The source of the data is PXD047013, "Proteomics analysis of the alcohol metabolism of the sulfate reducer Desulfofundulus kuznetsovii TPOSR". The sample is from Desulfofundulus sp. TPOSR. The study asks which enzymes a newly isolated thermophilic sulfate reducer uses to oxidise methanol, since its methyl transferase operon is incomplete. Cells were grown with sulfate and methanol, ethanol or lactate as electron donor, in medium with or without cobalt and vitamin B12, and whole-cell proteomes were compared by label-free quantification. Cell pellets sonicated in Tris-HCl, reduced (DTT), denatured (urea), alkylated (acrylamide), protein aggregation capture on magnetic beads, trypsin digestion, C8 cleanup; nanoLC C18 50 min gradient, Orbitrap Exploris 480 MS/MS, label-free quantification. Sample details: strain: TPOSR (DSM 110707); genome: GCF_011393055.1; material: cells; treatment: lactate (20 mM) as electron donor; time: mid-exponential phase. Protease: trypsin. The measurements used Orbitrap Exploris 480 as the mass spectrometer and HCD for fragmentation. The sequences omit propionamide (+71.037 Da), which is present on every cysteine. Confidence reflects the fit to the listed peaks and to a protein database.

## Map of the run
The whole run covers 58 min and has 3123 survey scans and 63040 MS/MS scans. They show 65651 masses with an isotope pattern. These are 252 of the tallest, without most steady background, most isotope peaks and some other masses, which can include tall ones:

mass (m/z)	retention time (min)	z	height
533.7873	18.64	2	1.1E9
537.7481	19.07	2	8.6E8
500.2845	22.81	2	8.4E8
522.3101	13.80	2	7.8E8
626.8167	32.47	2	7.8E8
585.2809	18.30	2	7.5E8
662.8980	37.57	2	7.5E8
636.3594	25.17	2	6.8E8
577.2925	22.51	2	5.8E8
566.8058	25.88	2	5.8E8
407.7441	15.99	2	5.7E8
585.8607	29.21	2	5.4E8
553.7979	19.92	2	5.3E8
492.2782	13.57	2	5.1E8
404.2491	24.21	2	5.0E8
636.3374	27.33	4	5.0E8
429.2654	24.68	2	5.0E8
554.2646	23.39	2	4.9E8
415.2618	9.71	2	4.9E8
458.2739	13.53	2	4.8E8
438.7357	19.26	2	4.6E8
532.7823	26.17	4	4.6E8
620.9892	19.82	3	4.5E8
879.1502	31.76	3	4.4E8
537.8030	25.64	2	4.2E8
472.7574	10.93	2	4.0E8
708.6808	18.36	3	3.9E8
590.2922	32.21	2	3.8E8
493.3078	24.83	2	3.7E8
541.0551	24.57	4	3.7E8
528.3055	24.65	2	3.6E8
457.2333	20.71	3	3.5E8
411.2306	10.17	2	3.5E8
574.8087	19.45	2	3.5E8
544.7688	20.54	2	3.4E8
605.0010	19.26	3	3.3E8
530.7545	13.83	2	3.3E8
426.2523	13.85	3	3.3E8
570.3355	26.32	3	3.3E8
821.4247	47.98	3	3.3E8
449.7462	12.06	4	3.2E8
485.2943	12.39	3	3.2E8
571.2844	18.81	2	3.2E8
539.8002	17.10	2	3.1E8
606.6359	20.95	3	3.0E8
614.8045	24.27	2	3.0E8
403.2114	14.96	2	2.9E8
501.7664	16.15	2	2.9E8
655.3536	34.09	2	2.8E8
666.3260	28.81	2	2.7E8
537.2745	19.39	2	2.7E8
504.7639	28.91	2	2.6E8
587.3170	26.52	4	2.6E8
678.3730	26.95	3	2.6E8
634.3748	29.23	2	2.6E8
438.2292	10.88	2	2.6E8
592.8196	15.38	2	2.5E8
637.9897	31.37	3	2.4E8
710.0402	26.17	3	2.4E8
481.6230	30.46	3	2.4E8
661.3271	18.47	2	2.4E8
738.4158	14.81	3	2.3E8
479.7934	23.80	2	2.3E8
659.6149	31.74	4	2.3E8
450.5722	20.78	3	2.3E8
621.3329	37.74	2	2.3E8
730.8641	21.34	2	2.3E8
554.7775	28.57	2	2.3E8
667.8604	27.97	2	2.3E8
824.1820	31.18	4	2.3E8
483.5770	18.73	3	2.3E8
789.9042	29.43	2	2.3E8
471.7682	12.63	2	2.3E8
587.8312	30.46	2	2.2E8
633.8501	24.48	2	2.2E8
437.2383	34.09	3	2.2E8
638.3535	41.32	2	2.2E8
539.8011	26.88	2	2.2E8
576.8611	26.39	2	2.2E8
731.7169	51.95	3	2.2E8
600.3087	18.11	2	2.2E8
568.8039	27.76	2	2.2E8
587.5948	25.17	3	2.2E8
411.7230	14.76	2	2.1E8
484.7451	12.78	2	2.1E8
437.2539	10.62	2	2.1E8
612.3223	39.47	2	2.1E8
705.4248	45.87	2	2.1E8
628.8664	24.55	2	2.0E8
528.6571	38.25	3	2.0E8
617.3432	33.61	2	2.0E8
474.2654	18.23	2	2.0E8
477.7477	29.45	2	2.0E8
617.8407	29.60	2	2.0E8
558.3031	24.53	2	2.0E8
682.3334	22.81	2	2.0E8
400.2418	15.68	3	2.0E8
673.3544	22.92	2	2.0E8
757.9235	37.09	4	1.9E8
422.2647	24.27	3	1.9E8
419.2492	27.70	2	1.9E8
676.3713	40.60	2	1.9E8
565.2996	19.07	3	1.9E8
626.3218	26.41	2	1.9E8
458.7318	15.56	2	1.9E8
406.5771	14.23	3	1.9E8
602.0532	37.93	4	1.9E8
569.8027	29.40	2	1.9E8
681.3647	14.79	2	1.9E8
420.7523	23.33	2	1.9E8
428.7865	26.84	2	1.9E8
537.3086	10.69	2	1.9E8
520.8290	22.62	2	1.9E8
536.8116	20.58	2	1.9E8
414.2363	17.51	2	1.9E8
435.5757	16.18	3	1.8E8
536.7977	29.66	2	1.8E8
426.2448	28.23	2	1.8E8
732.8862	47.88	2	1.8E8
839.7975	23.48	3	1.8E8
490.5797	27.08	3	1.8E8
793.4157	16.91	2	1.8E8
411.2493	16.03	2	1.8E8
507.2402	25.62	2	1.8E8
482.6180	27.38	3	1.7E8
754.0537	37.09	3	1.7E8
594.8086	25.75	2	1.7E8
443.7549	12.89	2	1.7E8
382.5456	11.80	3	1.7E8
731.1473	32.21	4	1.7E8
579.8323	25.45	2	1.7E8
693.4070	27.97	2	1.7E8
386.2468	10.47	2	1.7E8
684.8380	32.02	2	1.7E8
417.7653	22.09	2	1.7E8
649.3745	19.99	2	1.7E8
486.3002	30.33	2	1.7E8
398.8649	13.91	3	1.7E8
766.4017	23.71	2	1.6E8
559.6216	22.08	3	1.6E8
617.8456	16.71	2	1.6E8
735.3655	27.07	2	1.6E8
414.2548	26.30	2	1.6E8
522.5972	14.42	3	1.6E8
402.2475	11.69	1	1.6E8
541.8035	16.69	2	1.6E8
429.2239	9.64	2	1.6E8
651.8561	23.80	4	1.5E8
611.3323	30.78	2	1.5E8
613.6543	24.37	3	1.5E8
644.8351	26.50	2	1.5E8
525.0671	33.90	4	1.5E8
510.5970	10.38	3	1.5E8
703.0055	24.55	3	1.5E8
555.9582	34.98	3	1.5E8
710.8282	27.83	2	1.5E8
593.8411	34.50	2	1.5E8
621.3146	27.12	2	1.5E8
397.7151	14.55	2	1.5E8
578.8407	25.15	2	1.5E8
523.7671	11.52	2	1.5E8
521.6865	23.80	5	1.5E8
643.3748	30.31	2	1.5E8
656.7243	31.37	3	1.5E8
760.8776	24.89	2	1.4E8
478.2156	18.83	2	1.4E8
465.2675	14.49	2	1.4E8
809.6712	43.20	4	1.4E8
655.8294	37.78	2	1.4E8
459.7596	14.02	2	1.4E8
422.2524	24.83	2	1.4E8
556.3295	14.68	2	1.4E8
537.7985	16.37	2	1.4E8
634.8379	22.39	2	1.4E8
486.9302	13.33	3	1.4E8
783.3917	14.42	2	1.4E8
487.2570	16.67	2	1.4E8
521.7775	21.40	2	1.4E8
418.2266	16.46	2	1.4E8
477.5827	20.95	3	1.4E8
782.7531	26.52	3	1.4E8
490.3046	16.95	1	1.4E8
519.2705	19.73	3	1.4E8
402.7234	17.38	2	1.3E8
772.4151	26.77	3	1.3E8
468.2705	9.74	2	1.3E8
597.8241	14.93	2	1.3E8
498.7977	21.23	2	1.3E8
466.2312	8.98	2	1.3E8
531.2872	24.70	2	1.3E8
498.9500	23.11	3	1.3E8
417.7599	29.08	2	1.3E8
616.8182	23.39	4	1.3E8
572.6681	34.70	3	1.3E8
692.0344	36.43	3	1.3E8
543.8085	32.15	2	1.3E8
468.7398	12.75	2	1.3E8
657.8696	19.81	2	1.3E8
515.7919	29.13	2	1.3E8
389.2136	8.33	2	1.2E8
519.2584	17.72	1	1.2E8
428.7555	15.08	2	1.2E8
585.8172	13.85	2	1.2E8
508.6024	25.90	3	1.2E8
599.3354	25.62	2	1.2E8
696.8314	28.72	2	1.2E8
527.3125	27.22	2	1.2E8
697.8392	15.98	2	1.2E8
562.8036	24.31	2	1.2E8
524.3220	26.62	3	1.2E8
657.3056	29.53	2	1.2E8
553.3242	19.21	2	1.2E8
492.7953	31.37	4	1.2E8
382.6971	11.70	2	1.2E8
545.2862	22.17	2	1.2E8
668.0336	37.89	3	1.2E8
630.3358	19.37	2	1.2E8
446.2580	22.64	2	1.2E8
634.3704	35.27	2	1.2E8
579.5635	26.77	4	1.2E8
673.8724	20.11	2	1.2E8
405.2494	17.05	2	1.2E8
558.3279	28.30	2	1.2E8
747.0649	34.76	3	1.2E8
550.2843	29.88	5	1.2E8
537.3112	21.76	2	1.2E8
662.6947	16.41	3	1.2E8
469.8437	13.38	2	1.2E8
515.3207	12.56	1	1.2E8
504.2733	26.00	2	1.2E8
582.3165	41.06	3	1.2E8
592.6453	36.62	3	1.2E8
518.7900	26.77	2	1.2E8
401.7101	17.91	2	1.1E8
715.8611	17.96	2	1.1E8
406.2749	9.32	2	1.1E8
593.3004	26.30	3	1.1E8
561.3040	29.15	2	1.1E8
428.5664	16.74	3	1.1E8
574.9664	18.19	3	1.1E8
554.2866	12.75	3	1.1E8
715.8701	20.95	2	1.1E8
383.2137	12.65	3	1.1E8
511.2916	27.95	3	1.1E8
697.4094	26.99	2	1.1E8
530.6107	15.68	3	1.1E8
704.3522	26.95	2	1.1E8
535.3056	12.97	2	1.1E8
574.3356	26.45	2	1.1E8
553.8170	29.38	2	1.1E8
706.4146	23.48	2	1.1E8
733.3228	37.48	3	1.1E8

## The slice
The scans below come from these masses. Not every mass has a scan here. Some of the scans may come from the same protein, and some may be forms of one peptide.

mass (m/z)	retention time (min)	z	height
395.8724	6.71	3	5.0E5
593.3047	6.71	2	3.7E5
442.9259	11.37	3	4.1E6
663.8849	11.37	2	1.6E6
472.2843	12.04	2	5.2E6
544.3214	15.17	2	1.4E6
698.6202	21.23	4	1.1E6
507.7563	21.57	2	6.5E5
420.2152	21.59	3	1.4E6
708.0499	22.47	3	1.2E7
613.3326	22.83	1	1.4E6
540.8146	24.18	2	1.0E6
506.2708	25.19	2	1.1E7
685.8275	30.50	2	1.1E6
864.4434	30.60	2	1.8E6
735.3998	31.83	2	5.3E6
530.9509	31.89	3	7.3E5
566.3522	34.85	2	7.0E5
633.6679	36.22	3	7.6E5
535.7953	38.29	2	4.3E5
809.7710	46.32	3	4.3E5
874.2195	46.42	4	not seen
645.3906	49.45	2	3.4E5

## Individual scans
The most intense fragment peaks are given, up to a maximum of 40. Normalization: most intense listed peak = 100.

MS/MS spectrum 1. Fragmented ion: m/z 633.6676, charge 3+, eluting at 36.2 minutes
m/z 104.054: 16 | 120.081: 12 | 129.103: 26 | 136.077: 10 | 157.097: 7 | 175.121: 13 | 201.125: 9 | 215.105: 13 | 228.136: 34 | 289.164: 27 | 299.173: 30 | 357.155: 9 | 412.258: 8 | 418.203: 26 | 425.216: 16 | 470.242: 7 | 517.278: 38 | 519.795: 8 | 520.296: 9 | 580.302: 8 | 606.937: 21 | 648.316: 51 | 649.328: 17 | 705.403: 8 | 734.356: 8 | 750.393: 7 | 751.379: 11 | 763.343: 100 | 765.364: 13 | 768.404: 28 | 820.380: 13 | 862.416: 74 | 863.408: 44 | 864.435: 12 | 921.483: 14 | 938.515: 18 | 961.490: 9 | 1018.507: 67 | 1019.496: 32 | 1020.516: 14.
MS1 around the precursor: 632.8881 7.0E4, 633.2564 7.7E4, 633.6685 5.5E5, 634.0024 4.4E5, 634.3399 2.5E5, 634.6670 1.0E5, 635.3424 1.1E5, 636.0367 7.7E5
Match: LNALGGANGIGVVDMVENR [0.99]
From: Argininosuccinate synthase (argG, A0A1M6J1U4, Desulfofundulus thermosubterraneus)
Peak assignments:
104.05	Imm-M
129.10	int. GV-CO
157.10	int. GV
175.12	y1
215.11	int. VD
228.14	b2
289.16	y2
299.17	b3
412.26	b4
418.20	y3
517.28	y4
648.32	y5
750.39	b9-H2O
751.38	b9-NH3
763.34	y6
768.40	b9
862.42	y7
921.48	b11-NH3
938.52	b11
961.49	y8
1018.51	y9

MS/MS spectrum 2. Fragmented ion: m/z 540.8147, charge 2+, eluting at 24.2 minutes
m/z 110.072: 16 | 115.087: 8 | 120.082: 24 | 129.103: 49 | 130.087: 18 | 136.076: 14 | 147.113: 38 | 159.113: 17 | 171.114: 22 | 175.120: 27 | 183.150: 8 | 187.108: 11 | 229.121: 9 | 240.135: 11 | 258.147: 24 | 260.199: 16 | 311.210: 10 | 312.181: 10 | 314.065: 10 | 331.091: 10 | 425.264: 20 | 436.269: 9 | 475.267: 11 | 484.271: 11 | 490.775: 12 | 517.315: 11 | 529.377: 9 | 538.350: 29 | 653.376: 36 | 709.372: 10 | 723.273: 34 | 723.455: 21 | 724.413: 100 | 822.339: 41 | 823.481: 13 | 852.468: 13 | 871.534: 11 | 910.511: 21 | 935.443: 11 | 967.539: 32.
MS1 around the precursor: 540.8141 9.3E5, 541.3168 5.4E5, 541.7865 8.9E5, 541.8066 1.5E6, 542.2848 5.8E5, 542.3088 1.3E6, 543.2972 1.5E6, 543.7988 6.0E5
Match: LGSVADIIHR [0.99]
From: ATP-dependent 6-phosphofructokinase (pfkA, A0A1M6K6Q3, Desulfofundulus thermosubterraneus)
Peak assignments:
110.07	Imm-H
159.11	int. SV-CO
171.11	b2
175.12	y1
187.11	int. SV
229.12	int. DI
240.14	b3-H2O
258.15	b3
312.18	y2
425.26	y3
475.27	y9-H2O^2
484.27	y9^2
538.35	y4
653.38	y5
724.41	y6
823.48	y7
910.51	y8
967.54	y9

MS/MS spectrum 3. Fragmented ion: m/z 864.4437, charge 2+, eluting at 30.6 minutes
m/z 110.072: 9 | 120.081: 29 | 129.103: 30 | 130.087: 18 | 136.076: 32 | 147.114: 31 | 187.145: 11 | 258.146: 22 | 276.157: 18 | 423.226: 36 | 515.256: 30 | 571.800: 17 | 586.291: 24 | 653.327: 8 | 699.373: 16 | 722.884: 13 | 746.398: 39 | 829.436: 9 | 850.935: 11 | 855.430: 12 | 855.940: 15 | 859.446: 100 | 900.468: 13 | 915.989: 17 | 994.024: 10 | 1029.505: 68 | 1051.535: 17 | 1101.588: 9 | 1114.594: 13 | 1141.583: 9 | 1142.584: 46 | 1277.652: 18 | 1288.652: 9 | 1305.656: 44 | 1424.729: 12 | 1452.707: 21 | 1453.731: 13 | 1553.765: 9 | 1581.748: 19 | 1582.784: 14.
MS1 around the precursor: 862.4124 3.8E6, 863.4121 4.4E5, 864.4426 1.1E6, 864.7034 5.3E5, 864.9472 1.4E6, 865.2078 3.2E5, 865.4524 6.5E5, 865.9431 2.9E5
Match: APDRPTYVEIYFEK [0.99]
From: Argininosuccinate synthase (argG, A0A1M6J1U4, Desulfofundulus thermosubterraneus)
Peak assignments:
120.08	Imm-F
129.10	y1-H2O
130.09	y1-NH3
136.08	Imm-Y
147.11	y1
258.15	y2-H2O
276.16	y2
423.23	y3
515.26	b9^2
571.80	b10^2
586.29	y4
653.33	b11^2
699.37	y5
722.88	y11^2
855.43	precursor-H2O^2
855.94	precursor-H2O^2 isotope
900.47	b8
1029.51	b9
1114.59	a10
1142.58	b10
1277.65	a11
1288.65	y10
1305.66	b11
1424.73	a12
1452.71	b12
1553.77	a13
1581.75	b13

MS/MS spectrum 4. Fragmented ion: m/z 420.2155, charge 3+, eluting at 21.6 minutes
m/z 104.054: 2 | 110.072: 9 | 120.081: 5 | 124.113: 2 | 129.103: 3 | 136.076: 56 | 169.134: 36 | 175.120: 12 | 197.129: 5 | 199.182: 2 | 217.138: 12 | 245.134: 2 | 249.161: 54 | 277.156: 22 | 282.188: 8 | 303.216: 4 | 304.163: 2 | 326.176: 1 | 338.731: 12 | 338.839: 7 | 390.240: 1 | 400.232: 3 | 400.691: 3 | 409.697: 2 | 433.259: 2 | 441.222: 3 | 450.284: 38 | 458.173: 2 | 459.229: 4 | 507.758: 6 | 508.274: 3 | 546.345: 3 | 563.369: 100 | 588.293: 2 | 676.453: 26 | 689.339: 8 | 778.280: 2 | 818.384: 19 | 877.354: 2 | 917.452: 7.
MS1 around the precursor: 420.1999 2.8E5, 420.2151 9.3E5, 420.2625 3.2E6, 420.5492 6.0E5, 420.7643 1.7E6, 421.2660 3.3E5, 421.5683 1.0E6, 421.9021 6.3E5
Match: LMPVETFHER [0.99]
From: Malate/lactate/ureidoglycolate dehydrogenase, LDH2 family (SAMN02745219_00780, A0A1M6CWV7, Desulfofundulus thermosubterraneus)
Peak assignments:
104.05	Imm-M
110.07	Imm-H
120.08	Imm-F
175.12	y1
217.14	a2
245.13	b2
304.16	y2
338.84	y8^3
400.69	y6-H2O^2
409.70	y6^2
441.22	y3
459.23	y7^2
507.76	y8^2
588.29	y4
689.34	y5
818.38	y6
917.45	y7

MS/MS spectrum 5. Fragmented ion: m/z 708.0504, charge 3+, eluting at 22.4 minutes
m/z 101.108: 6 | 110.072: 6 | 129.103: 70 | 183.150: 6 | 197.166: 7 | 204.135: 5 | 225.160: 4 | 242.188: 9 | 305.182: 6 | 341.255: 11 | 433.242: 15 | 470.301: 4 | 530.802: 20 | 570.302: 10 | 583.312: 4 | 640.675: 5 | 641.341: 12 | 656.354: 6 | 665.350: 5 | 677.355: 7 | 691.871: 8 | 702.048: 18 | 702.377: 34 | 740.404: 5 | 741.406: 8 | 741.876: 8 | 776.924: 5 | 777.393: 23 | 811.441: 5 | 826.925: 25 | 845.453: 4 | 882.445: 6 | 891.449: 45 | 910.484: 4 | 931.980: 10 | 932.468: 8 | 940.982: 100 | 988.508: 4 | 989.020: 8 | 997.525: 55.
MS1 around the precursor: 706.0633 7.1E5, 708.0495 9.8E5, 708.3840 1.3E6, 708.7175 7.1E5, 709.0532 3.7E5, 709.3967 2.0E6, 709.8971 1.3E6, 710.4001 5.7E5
Match: KLVEVAEREGAEAVAHGATGK [0.99]
From: Argininosuccinate synthase (argG, A0A1M6J1U4, Desulfofundulus thermosubterraneus)
Peak assignments:
101.11	a1
110.07	Imm-H
129.10	y1-H2O
204.14	y2
225.16	b2-NH3
242.19	b2
305.18	y3
341.26	b3
433.24	y5
470.30	b4
570.30	y6
583.31	b11-NH3^2
641.34	y7
656.35	b12^2
665.35	y20^3
677.36	y14^2
691.87	b13^2
702.05	precursor-H2O^3
702.38	precursor-NH3^3
740.40	y8
741.41	b14^2
741.88	y15^2
776.92	b15^2
777.39	y16^2
811.44	y9
826.93	y17^2
845.45	b16^2
882.45	y18-H2O^2
891.45	y18^2
931.98	y19-H2O^2
932.47	y19-NH3^2
940.98	y19^2
988.51	b20^2
989.02	y20-NH3^2
997.53	y20^2

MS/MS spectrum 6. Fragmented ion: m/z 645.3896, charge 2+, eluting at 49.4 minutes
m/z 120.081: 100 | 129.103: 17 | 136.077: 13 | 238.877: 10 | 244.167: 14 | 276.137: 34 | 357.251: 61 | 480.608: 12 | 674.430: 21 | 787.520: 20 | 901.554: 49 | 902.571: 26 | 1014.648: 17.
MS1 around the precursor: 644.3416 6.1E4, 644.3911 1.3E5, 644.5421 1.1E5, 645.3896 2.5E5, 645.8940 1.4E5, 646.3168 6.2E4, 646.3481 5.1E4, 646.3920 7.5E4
Match: AGFINLFGLPLK [0.90]
From: Argininosuccinate synthase (argG, A0A1M6J1U4, Desulfofundulus thermosubterraneus)
Peak assignments:
120.08	Imm-F
129.10	y1-H2O
276.14	b3
357.25	y3
674.43	y6
787.52	y7
901.55	y8
1014.65	y9

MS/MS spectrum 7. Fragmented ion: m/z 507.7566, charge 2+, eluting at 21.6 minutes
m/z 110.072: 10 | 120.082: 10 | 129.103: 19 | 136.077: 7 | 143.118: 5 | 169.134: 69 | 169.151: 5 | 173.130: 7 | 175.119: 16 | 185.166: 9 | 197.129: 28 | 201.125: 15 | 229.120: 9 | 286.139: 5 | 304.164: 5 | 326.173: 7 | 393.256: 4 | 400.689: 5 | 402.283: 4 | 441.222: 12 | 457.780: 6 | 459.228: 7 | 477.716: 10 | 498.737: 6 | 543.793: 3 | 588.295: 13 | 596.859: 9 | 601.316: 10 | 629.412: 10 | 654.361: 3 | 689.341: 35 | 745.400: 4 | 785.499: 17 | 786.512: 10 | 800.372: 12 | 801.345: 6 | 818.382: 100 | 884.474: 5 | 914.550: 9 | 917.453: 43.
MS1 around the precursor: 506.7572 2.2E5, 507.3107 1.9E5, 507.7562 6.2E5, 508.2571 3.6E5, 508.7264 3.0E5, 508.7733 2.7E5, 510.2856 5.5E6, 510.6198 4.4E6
Relative to scan 4, the neutral mass is about 244.13 Da lighter. The two peak together, so the shorter may have broken off the longer in the ion source. The peaks in common include scan 4's y1, y2, y3, y4, y5, y6, y7 and y7^2.
Match: PVETFHER [0.99]
From: Malate/lactate/ureidoglycolate dehydrogenase, LDH2 family (SAMN02745219_00780, A0A1M6CWV7, Desulfofundulus thermosubterraneus)
Peak assignments:
110.07	Imm-H
120.08	Imm-F
169.13	a2
175.12	y1
197.13	b2
201.13	int. VE-CO
229.12	int. VE
286.14	y4-NH3^2
304.16	y2
326.17	b3
400.69	y6-H2O^2
441.22	y3
459.23	y7^2
588.30	y4
689.34	y5
800.37	y6-H2O
818.38	y6
917.45	y7

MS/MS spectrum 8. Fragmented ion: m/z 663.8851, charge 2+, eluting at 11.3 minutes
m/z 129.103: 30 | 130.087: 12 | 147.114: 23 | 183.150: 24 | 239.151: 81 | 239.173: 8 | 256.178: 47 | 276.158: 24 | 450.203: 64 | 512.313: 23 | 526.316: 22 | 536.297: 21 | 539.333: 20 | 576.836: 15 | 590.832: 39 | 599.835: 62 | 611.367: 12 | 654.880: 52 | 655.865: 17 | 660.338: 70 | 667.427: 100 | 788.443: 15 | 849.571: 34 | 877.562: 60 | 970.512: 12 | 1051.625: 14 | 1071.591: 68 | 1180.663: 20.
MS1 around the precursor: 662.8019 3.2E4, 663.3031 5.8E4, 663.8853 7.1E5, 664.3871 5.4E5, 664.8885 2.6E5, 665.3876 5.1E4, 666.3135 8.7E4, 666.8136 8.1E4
Match: VRPSVKPICEK [0.99]
From: Large ribosomal subunit protein bL36 (rpmJ, A0A6N7IMV4, Desulfofundulus thermobenzoicus)
Peak assignments:
129.10	y1-H2O
130.09	y1-NH3
147.11	y1
239.15	b2-NH3
256.18	b2
276.16	y2
450.20	y3
526.32	b9^2
536.30	y9^2
539.33	b5
590.83	b10^2
654.88	precursor-H2O^2
660.34	y5
667.43	b6
788.44	y6
849.57	a8
877.56	b8
1051.63	b9
1071.59	y9
1180.66	b10

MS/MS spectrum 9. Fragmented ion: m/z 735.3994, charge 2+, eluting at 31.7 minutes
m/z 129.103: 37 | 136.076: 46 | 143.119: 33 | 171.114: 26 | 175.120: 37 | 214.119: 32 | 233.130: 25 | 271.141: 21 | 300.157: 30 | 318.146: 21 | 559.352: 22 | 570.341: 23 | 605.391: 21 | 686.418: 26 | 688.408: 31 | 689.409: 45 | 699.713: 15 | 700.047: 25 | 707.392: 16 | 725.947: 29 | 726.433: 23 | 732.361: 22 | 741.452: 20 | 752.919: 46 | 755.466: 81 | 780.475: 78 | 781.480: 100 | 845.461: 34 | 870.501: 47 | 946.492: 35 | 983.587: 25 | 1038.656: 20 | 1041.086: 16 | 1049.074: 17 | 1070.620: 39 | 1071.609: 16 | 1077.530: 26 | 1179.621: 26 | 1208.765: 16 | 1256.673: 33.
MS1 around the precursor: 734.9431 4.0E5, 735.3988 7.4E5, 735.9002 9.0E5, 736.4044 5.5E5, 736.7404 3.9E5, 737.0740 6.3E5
Match: VNGESLDPVALVEK [0.99]
From: Argininosuccinate synthase (argG, A0A1M6J1U4, Desulfofundulus thermosubterraneus)
Peak assignments:
129.10	y1-H2O
214.12	b2
271.14	b3
559.35	y5
755.47	y7
870.50	y8
983.59	y9
1070.62	y10
1256.67	y12

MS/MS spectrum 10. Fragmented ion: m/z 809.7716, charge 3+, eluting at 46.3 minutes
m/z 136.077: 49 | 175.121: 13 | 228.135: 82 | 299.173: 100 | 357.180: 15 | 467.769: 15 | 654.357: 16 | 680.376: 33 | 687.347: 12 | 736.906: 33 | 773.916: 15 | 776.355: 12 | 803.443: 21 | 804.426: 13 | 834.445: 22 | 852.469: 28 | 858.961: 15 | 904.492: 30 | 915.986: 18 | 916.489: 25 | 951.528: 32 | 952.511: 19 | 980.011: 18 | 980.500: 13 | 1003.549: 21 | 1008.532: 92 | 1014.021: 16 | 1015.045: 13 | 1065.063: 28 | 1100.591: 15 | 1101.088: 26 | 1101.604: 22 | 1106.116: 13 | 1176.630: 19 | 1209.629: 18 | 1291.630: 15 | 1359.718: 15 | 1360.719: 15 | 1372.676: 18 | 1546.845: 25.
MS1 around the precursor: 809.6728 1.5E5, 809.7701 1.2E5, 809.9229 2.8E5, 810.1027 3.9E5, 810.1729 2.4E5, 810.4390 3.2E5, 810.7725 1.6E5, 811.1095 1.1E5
Against scan 1, the neutral mass is about 528.31 Da heavier. The peaks in common include that scan's b2 and b3. Shifted by that mass: scan 1's y5 to 1176.63 (y10 here), y6 to 1291.63 (y11 here).
Match: LNALGGANGIGVVDMVENRLVGMK [0.90]
From: Argininosuccinate synthase (argG, A0A1M6J1U4, Desulfofundulus thermosubterraneus)
Peak assignments:
228.14	b2
299.17	b3
687.35	y12-NH3^2
773.92	y14^2
858.96	y16^2
915.99	y17^2
916.49	y17^2 isotope
980.01	y19^2
1008.53	y20^2
1065.06	y21^2
1100.59	y22^2
1101.09	y22^2 isotope
1176.63	y10
1291.63	y11

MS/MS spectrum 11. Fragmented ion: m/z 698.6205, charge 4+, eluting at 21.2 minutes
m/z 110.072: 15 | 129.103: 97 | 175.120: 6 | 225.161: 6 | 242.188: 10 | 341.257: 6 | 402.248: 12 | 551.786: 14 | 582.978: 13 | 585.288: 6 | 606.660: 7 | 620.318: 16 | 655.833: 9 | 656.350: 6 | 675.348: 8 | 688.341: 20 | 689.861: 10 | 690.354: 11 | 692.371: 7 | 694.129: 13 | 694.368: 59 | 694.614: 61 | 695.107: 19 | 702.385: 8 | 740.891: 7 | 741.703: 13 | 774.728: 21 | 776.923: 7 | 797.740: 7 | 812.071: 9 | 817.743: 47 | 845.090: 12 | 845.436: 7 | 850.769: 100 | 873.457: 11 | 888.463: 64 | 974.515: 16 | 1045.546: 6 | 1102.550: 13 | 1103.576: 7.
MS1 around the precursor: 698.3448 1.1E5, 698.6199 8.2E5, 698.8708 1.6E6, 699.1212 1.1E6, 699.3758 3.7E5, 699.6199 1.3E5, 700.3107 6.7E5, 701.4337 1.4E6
Against scan 5, this peptide measures about 669.32 Da heavier. Recurring here: scan 5's b2, b3, b12^2 and b15^2. Moved by the same mass, divided by the ion's charge: that scan's y2 to 873.46 (y8 here), y3 to 974.52 (y9 here), y5 to 1102.55 (y11 here), y20^3 to 888.46 (y26^3 here).
Match: KLVEVAEREGAEAVAHGATGKGNDQVR [0.99]
From: Argininosuccinate synthase (argG, A0A1M6J1U4, Desulfofundulus thermosubterraneus)
Peak assignments:
110.07	Imm-H
175.12	y1
225.16	b2-NH3
242.19	b2
341.26	b3
402.25	y3
551.79	y11^2
582.98	b17^3
606.66	b18^3
620.32	y12^2
655.83	y13^2
656.35	b12^2
688.34	y6
694.13	precursor-H2O^4
694.37	precursor-NH3^4
694.61	precursor-NH3^4 isotope
740.89	y15^2
741.70	y22^3
774.73	y23^3
776.92	b15^2
817.74	y24^3
850.77	y25^3
873.46	y8
888.46	y26^3
974.52	y9
1045.55	y10
1102.55	y11

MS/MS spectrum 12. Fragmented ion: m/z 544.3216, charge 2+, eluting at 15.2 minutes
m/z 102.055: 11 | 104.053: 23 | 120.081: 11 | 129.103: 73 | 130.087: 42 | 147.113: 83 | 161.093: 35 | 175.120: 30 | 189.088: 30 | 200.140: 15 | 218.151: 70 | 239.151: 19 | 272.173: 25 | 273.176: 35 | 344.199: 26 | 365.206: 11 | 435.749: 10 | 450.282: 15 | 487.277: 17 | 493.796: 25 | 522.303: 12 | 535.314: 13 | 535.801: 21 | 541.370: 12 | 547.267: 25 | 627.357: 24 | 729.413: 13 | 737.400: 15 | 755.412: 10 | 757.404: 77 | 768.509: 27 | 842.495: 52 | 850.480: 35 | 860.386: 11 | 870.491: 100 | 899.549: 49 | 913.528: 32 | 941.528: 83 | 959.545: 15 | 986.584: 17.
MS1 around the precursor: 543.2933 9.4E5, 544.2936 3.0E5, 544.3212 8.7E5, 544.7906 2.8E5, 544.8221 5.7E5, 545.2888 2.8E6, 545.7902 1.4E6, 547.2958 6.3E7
Match: TSMARPLIAK [0.99]
From: Argininosuccinate synthase (argG, A0A1M6J1U4, Desulfofundulus thermosubterraneus)
Peak assignments:
104.05	Imm-M
129.10	y1-H2O
130.09	y1-NH3
147.11	y1
161.09	a2
189.09	b2
200.14	y2-H2O
218.15	y2
435.75	b8^2
450.28	y8^2
493.80	y9^2
535.31	precursor-H2O^2
541.37	y5
547.27	b5
729.41	a7
757.40	b7
768.51	y7
842.50	a8
870.49	b8
899.55	y8
913.53	a9
941.53	b9
986.58	y9

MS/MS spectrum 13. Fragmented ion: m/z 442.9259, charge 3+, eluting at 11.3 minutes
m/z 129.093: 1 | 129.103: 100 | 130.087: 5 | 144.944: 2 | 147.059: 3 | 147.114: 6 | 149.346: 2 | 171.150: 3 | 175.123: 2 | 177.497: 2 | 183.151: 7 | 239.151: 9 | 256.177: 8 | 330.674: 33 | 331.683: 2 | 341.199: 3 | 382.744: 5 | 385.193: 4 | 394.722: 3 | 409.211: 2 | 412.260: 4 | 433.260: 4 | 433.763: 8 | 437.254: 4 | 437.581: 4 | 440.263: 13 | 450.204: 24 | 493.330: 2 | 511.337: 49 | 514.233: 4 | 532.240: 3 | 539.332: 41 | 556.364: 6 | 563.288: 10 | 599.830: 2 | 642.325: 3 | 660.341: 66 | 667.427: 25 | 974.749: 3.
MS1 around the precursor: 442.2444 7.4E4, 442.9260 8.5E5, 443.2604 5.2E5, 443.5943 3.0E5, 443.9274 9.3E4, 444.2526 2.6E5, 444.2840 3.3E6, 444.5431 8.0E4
The same neutral mass as scan 8, at another charge and at about the same time. The peaks in common include scan 8's b2, b5, b6, y1, y3 and y5.
Match: VRPSVKPICEK [0.99]
From: Large ribosomal subunit protein bL36 (rpmJ, A0A6N7IMV4, Desulfofundulus thermobenzoicus)
Peak assignments:
129.10	y1-H2O
130.09	y1-NH3
147.11	y1
239.15	b2-NH3
256.18	b2
330.67	y5^2
382.74	b7^2
385.19	int. PIC
394.72	y6^2
412.26	int. PSVK
437.25	precursor-NH3^3
440.26	b4
450.20	y3
511.34	a5
514.23	int. PICE
539.33	b5
563.29	y4
642.33	y5-H2O
660.34	y5
667.43	b6

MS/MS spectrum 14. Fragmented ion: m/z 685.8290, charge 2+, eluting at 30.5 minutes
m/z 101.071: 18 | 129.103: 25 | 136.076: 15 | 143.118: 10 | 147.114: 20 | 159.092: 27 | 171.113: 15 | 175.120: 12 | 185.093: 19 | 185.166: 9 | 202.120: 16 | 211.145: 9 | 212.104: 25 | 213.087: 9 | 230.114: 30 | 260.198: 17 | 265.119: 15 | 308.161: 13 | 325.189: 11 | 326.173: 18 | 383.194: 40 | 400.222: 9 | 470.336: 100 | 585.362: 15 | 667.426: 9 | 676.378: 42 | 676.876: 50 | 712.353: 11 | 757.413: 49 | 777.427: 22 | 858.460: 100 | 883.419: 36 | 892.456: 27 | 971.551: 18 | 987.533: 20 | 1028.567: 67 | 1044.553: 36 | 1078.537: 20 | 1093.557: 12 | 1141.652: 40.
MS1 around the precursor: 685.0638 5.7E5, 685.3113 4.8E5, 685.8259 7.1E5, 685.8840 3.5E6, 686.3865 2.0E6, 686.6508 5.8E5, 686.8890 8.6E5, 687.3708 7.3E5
Match: EYWDTPYIQR [0.90]
From: a variant or close relative of Molybdopterin molybdenumtransferase (GFC01_00415, A0A6N7ILB3, Desulfofundulus thermobenzoicus)
Peak assignments:
101.07	Imm-Q
136.08	Imm-Y
159.09	Imm-W
175.12	y1
265.12	a2
676.38	y5
777.43	y6
892.46	y7
1078.54	y8
Apparently also in the isolation window: QTLGLTGDDPLIK, charge 2, m/z 685.88; its peaks: y1 147.11, b2 230.11, y2 260.20, b4 400.22, y4 470.34, y5 585.36, y7 757.41, y8 858.46, y9 971.55, y10 1028.57, y11 1141.65

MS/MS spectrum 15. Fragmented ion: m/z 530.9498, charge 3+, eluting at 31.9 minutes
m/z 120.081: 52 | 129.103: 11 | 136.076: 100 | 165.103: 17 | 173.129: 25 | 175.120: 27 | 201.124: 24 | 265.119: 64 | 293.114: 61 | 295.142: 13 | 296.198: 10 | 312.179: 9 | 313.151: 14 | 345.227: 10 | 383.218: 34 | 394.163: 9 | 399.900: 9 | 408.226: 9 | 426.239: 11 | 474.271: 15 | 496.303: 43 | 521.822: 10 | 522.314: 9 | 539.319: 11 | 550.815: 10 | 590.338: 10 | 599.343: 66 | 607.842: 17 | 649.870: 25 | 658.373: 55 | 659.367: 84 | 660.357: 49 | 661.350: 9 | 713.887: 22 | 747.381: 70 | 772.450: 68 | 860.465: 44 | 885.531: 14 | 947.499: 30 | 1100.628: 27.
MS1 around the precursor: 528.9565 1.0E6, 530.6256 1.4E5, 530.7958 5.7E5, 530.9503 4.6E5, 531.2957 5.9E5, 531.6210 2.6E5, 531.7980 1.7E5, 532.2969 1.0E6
Match: YETPGGTILYLAHR [0.99]
From: Argininosuccinate synthase (argG, A0A1M6J1U4, Desulfofundulus thermosubterraneus)
Peak assignments:
136.08	Imm-Y
175.12	y1
265.12	a2
293.11	b2
312.18	y2
313.15	int. TPGG
383.22	y3
394.16	b3
399.90	y11^3
426.24	int. PGGTI
496.30	y4
539.32	int. PGGTIL
550.82	y10^2
590.34	y11-H2O^2
599.34	y11^2
649.87	y12^2
659.37	y5
772.45	y6
885.53	y7
1100.63	y10

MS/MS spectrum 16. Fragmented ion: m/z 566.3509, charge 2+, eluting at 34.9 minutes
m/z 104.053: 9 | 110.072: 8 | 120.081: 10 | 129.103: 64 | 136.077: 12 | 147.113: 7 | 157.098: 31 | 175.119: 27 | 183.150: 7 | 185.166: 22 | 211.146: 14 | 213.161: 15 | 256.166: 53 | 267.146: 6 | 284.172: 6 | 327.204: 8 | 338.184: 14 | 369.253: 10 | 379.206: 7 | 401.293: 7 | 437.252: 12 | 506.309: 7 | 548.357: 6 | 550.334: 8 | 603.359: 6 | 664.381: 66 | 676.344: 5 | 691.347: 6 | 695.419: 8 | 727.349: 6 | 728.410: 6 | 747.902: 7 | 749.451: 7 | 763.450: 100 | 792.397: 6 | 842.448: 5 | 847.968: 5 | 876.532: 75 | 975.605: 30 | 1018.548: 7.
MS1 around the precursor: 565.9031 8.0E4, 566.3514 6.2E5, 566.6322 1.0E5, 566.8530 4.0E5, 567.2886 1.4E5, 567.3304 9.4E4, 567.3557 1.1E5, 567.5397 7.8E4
Match: GVVLVNLVYR [0.99]
From: Molybdopterin molybdenumtransferase (GFC01_00415, A0A6N7ILB3, Desulfofundulus thermobenzoicus)
Peak assignments:
129.10	a2
136.08	Imm-Y
157.10	b2
175.12	y1
185.17	int. VL-CO
213.16	int. VL
256.17	b3
327.20	int. LVN
338.18	y2
369.25	b4
437.25	y3
550.33	y4
664.38	y5
763.45	y6
876.53	y7
975.61	y8

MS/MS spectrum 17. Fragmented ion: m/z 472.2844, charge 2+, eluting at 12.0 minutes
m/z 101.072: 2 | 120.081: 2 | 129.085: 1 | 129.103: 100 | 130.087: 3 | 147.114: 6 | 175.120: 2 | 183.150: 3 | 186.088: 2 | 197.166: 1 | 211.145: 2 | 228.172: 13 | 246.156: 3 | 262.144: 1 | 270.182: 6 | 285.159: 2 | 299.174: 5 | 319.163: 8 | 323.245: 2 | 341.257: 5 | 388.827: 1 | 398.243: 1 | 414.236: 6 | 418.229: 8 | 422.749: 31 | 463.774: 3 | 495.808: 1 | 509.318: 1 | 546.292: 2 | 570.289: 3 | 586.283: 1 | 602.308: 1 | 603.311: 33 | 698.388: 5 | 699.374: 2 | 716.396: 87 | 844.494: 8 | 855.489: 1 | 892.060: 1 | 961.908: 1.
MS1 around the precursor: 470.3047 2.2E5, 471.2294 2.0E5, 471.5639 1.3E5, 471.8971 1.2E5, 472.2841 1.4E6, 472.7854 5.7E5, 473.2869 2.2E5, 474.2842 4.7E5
Match: VKLGQVGDK [0.99]
From: Molybdopterin molybdenumtransferase (GFC01_00415, A0A6N7ILB3, Desulfofundulus thermobenzoicus)
Peak assignments:
101.07	Imm-Q
129.10	y1-H2O
130.09	y1-NH3
147.11	y1
186.09	int. GQ
211.15	b2-NH3
228.17	b2
262.14	y2
285.16	int. GQV
299.17	int. LGQ
319.16	y3
323.25	b3-H2O
341.26	b3
398.24	int. LGQV
414.24	y8-NH3^2
418.23	y4
422.75	y8^2
463.77	precursor-NH3^2
509.32	b5-NH3
546.29	y5
586.28	y6-NH3
603.31	y6
698.39	y7-H2O
699.37	y7-NH3
716.40	y7
844.49	y8

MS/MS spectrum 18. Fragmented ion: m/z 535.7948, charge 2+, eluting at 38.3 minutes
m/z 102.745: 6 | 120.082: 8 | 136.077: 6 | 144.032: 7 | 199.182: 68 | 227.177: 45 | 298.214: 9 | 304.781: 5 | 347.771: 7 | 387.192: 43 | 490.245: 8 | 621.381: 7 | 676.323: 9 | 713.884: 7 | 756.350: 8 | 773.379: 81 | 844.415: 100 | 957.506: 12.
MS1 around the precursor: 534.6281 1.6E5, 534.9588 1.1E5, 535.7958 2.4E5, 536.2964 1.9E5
Match: IIAPWREW [0.99]
From: Argininosuccinate synthase (argG, A0A1M6J1U4, Desulfofundulus thermosubterraneus)
Peak assignments:
199.18	a2
227.18	b2
298.21	b3
387.19	y5^2
490.25	y3
676.32	y4
756.35	y5-NH3
773.38	y5
844.42	y6
957.51	y7

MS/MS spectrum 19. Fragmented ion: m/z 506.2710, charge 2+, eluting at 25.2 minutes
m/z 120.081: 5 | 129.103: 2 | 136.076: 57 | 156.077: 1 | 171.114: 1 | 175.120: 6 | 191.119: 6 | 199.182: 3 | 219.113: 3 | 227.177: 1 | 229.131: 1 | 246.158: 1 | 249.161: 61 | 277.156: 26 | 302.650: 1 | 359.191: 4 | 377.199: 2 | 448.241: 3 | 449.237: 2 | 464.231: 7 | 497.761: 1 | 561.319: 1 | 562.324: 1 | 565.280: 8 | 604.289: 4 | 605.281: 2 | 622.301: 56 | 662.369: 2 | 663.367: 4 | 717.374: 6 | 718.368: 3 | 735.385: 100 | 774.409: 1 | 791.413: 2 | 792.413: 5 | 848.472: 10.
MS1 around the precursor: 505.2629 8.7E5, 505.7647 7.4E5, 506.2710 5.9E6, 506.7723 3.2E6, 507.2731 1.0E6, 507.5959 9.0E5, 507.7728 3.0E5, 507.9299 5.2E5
Match: YLLGTSMAR [0.99]
From: Argininosuccinate synthase (argG, A0A1M6J1U4, Desulfofundulus thermosubterraneus)
Peak assignments:
136.08	Imm-Y
171.11	int. LG
175.12	y1
199.18	int. LL-CO
227.18	int. LL
229.13	y2-NH3
246.16	y2
249.16	a2
277.16	b2
302.65	y6-H2O^2
359.19	y7-H2O^2
377.20	y3
464.23	y4
497.76	precursor-NH3^2
565.28	y5
604.29	y6-H2O
605.28	y6-NH3
622.30	y6
717.37	y7-H2O
735.39	y7
848.47	y8

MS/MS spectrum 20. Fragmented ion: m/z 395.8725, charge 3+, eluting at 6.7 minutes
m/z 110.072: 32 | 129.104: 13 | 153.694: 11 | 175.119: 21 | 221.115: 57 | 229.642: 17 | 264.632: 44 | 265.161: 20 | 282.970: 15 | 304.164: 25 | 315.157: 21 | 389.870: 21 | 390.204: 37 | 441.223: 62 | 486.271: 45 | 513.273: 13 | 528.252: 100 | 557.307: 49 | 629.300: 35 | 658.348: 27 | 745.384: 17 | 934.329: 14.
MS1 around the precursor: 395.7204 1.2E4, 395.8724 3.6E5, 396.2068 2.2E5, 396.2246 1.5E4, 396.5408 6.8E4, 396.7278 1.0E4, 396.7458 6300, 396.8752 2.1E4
Match: IRDTATSHER [0.99]
From: ATP-dependent 6-phosphofructokinase (pfkA, A0A1M6K6Q3, Desulfofundulus thermosubterraneus)
Peak assignments:
110.07	Imm-H
175.12	y1
221.12	y3^2
264.63	y4^2
304.16	y2
315.16	y5^2
389.87	precursor-H2O^3
390.20	precursor-NH3^3
441.22	y3
486.27	b4
528.25	y4
557.31	b5
629.30	y5
658.35	b6
745.38	b7

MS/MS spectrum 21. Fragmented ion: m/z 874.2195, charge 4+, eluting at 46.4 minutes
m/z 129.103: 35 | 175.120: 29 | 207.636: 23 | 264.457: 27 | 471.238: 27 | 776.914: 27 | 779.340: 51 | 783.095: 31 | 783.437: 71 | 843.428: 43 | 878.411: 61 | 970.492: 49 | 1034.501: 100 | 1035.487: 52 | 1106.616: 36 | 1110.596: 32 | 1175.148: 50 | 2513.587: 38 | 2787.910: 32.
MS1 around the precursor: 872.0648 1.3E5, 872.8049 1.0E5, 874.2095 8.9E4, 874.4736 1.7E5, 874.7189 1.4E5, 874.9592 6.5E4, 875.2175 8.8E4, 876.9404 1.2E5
Match: KVNGESLDPVALVEKLNALGGANGIGVVDM[Oxidation]VENR [0.60]; anything else [0.40]
From: Argininosuccinate synthase (argG, A0A1M6J1U4, Desulfofundulus thermosubterraneus), if the peptide is right
Peak assignments:
175.12	y1
779.34	y6
783.10	b24^3
843.43	b8
878.41	y7
1034.50	y9
1110.60	b11

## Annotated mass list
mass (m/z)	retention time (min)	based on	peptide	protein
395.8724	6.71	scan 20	IRDTATSHER	pfkA
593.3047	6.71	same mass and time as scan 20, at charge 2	IRDTATSHER	pfkA
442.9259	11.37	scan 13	VRPSVKPICEK	rpmJ
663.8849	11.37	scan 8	VRPSVKPICEK	rpmJ
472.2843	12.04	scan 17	VKLGQVGDK	Molybdopterin molybdenumtransferase (A0A6N7ILB3)
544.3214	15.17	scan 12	TSMARPLIAK	argG
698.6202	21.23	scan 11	KLVEVAEREGAEAVAHGATGKGNDQVR	argG
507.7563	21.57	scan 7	PVETFHER	Malate/lactate/ureidoglycolate dehydrogenase, LDH2 family (A0A1M6CWV7)
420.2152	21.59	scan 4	LMPVETFHER	Malate/lactate/ureidoglycolate dehydrogenase, LDH2 family (A0A1M6CWV7)
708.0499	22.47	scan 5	KLVEVAEREGAEAVAHGATGK	argG
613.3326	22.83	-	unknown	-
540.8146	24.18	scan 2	LGSVADIIHR	pfkA
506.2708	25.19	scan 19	YLLGTSMAR	argG
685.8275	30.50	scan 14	EYWDTPYIQR	a variant or close relative of Molybdopterin molybdenumtransferase (A0A6N7ILB3)
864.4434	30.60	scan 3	APDRPTYVEIYFEK	argG
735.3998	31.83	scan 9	VNGESLDPVALVEK	argG
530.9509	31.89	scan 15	YETPGGTILYLAHR	argG
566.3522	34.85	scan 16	GVVLVNLVYR	Molybdopterin molybdenumtransferase (A0A6N7ILB3)
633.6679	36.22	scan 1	LNALGGANGIGVVDMVENR	argG
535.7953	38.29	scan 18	IIAPWREW	argG
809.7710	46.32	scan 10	LNALGGANGIGVVDMVENRLVGMK	argG
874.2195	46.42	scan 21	KVNGESLDPVALVEKLNALGGANGIGVVDM[Oxidation]VENR (uncertain)	argG, if the peptide is right
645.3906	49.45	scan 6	AGFINLFGLPLK	argG

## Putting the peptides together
- Scans 1, 3, 5, 6, 9, 10, 11, 12, 15, 18 and 19: 11 peptides of Argininosuccinate synthase (argG, A0A1M6J1U4, Desulfofundulus thermosubterraneus). These scans cover residues 85-125, 139-146, 210-223, 229-266, 271-284 and 378-389 of its 403 residues. Scan 21 may belong here too.
- Scans 2 and 20: 2 peptides of ATP-dependent 6-phosphofructokinase (pfkA, A0A1M6K6Q3, Desulfofundulus thermosubterraneus). These scans cover residues 54-63 and 154-163 of its 320 residues.
- Scans 4 and 7: 2 peptides of Malate/lactate/ureidoglycolate dehydrogenase, LDH2 family (SAMN02745219_00780, A0A1M6CWV7, Desulfofundulus thermosubterraneus). These scans cover residues 275-284 of its 347 residues.
- Scans 14, 16 and 17: 3 peptides of Molybdopterin molybdenumtransferase (GFC01_00415, A0A6N7ILB3, Desulfofundulus thermobenzoicus) or of its close relatives.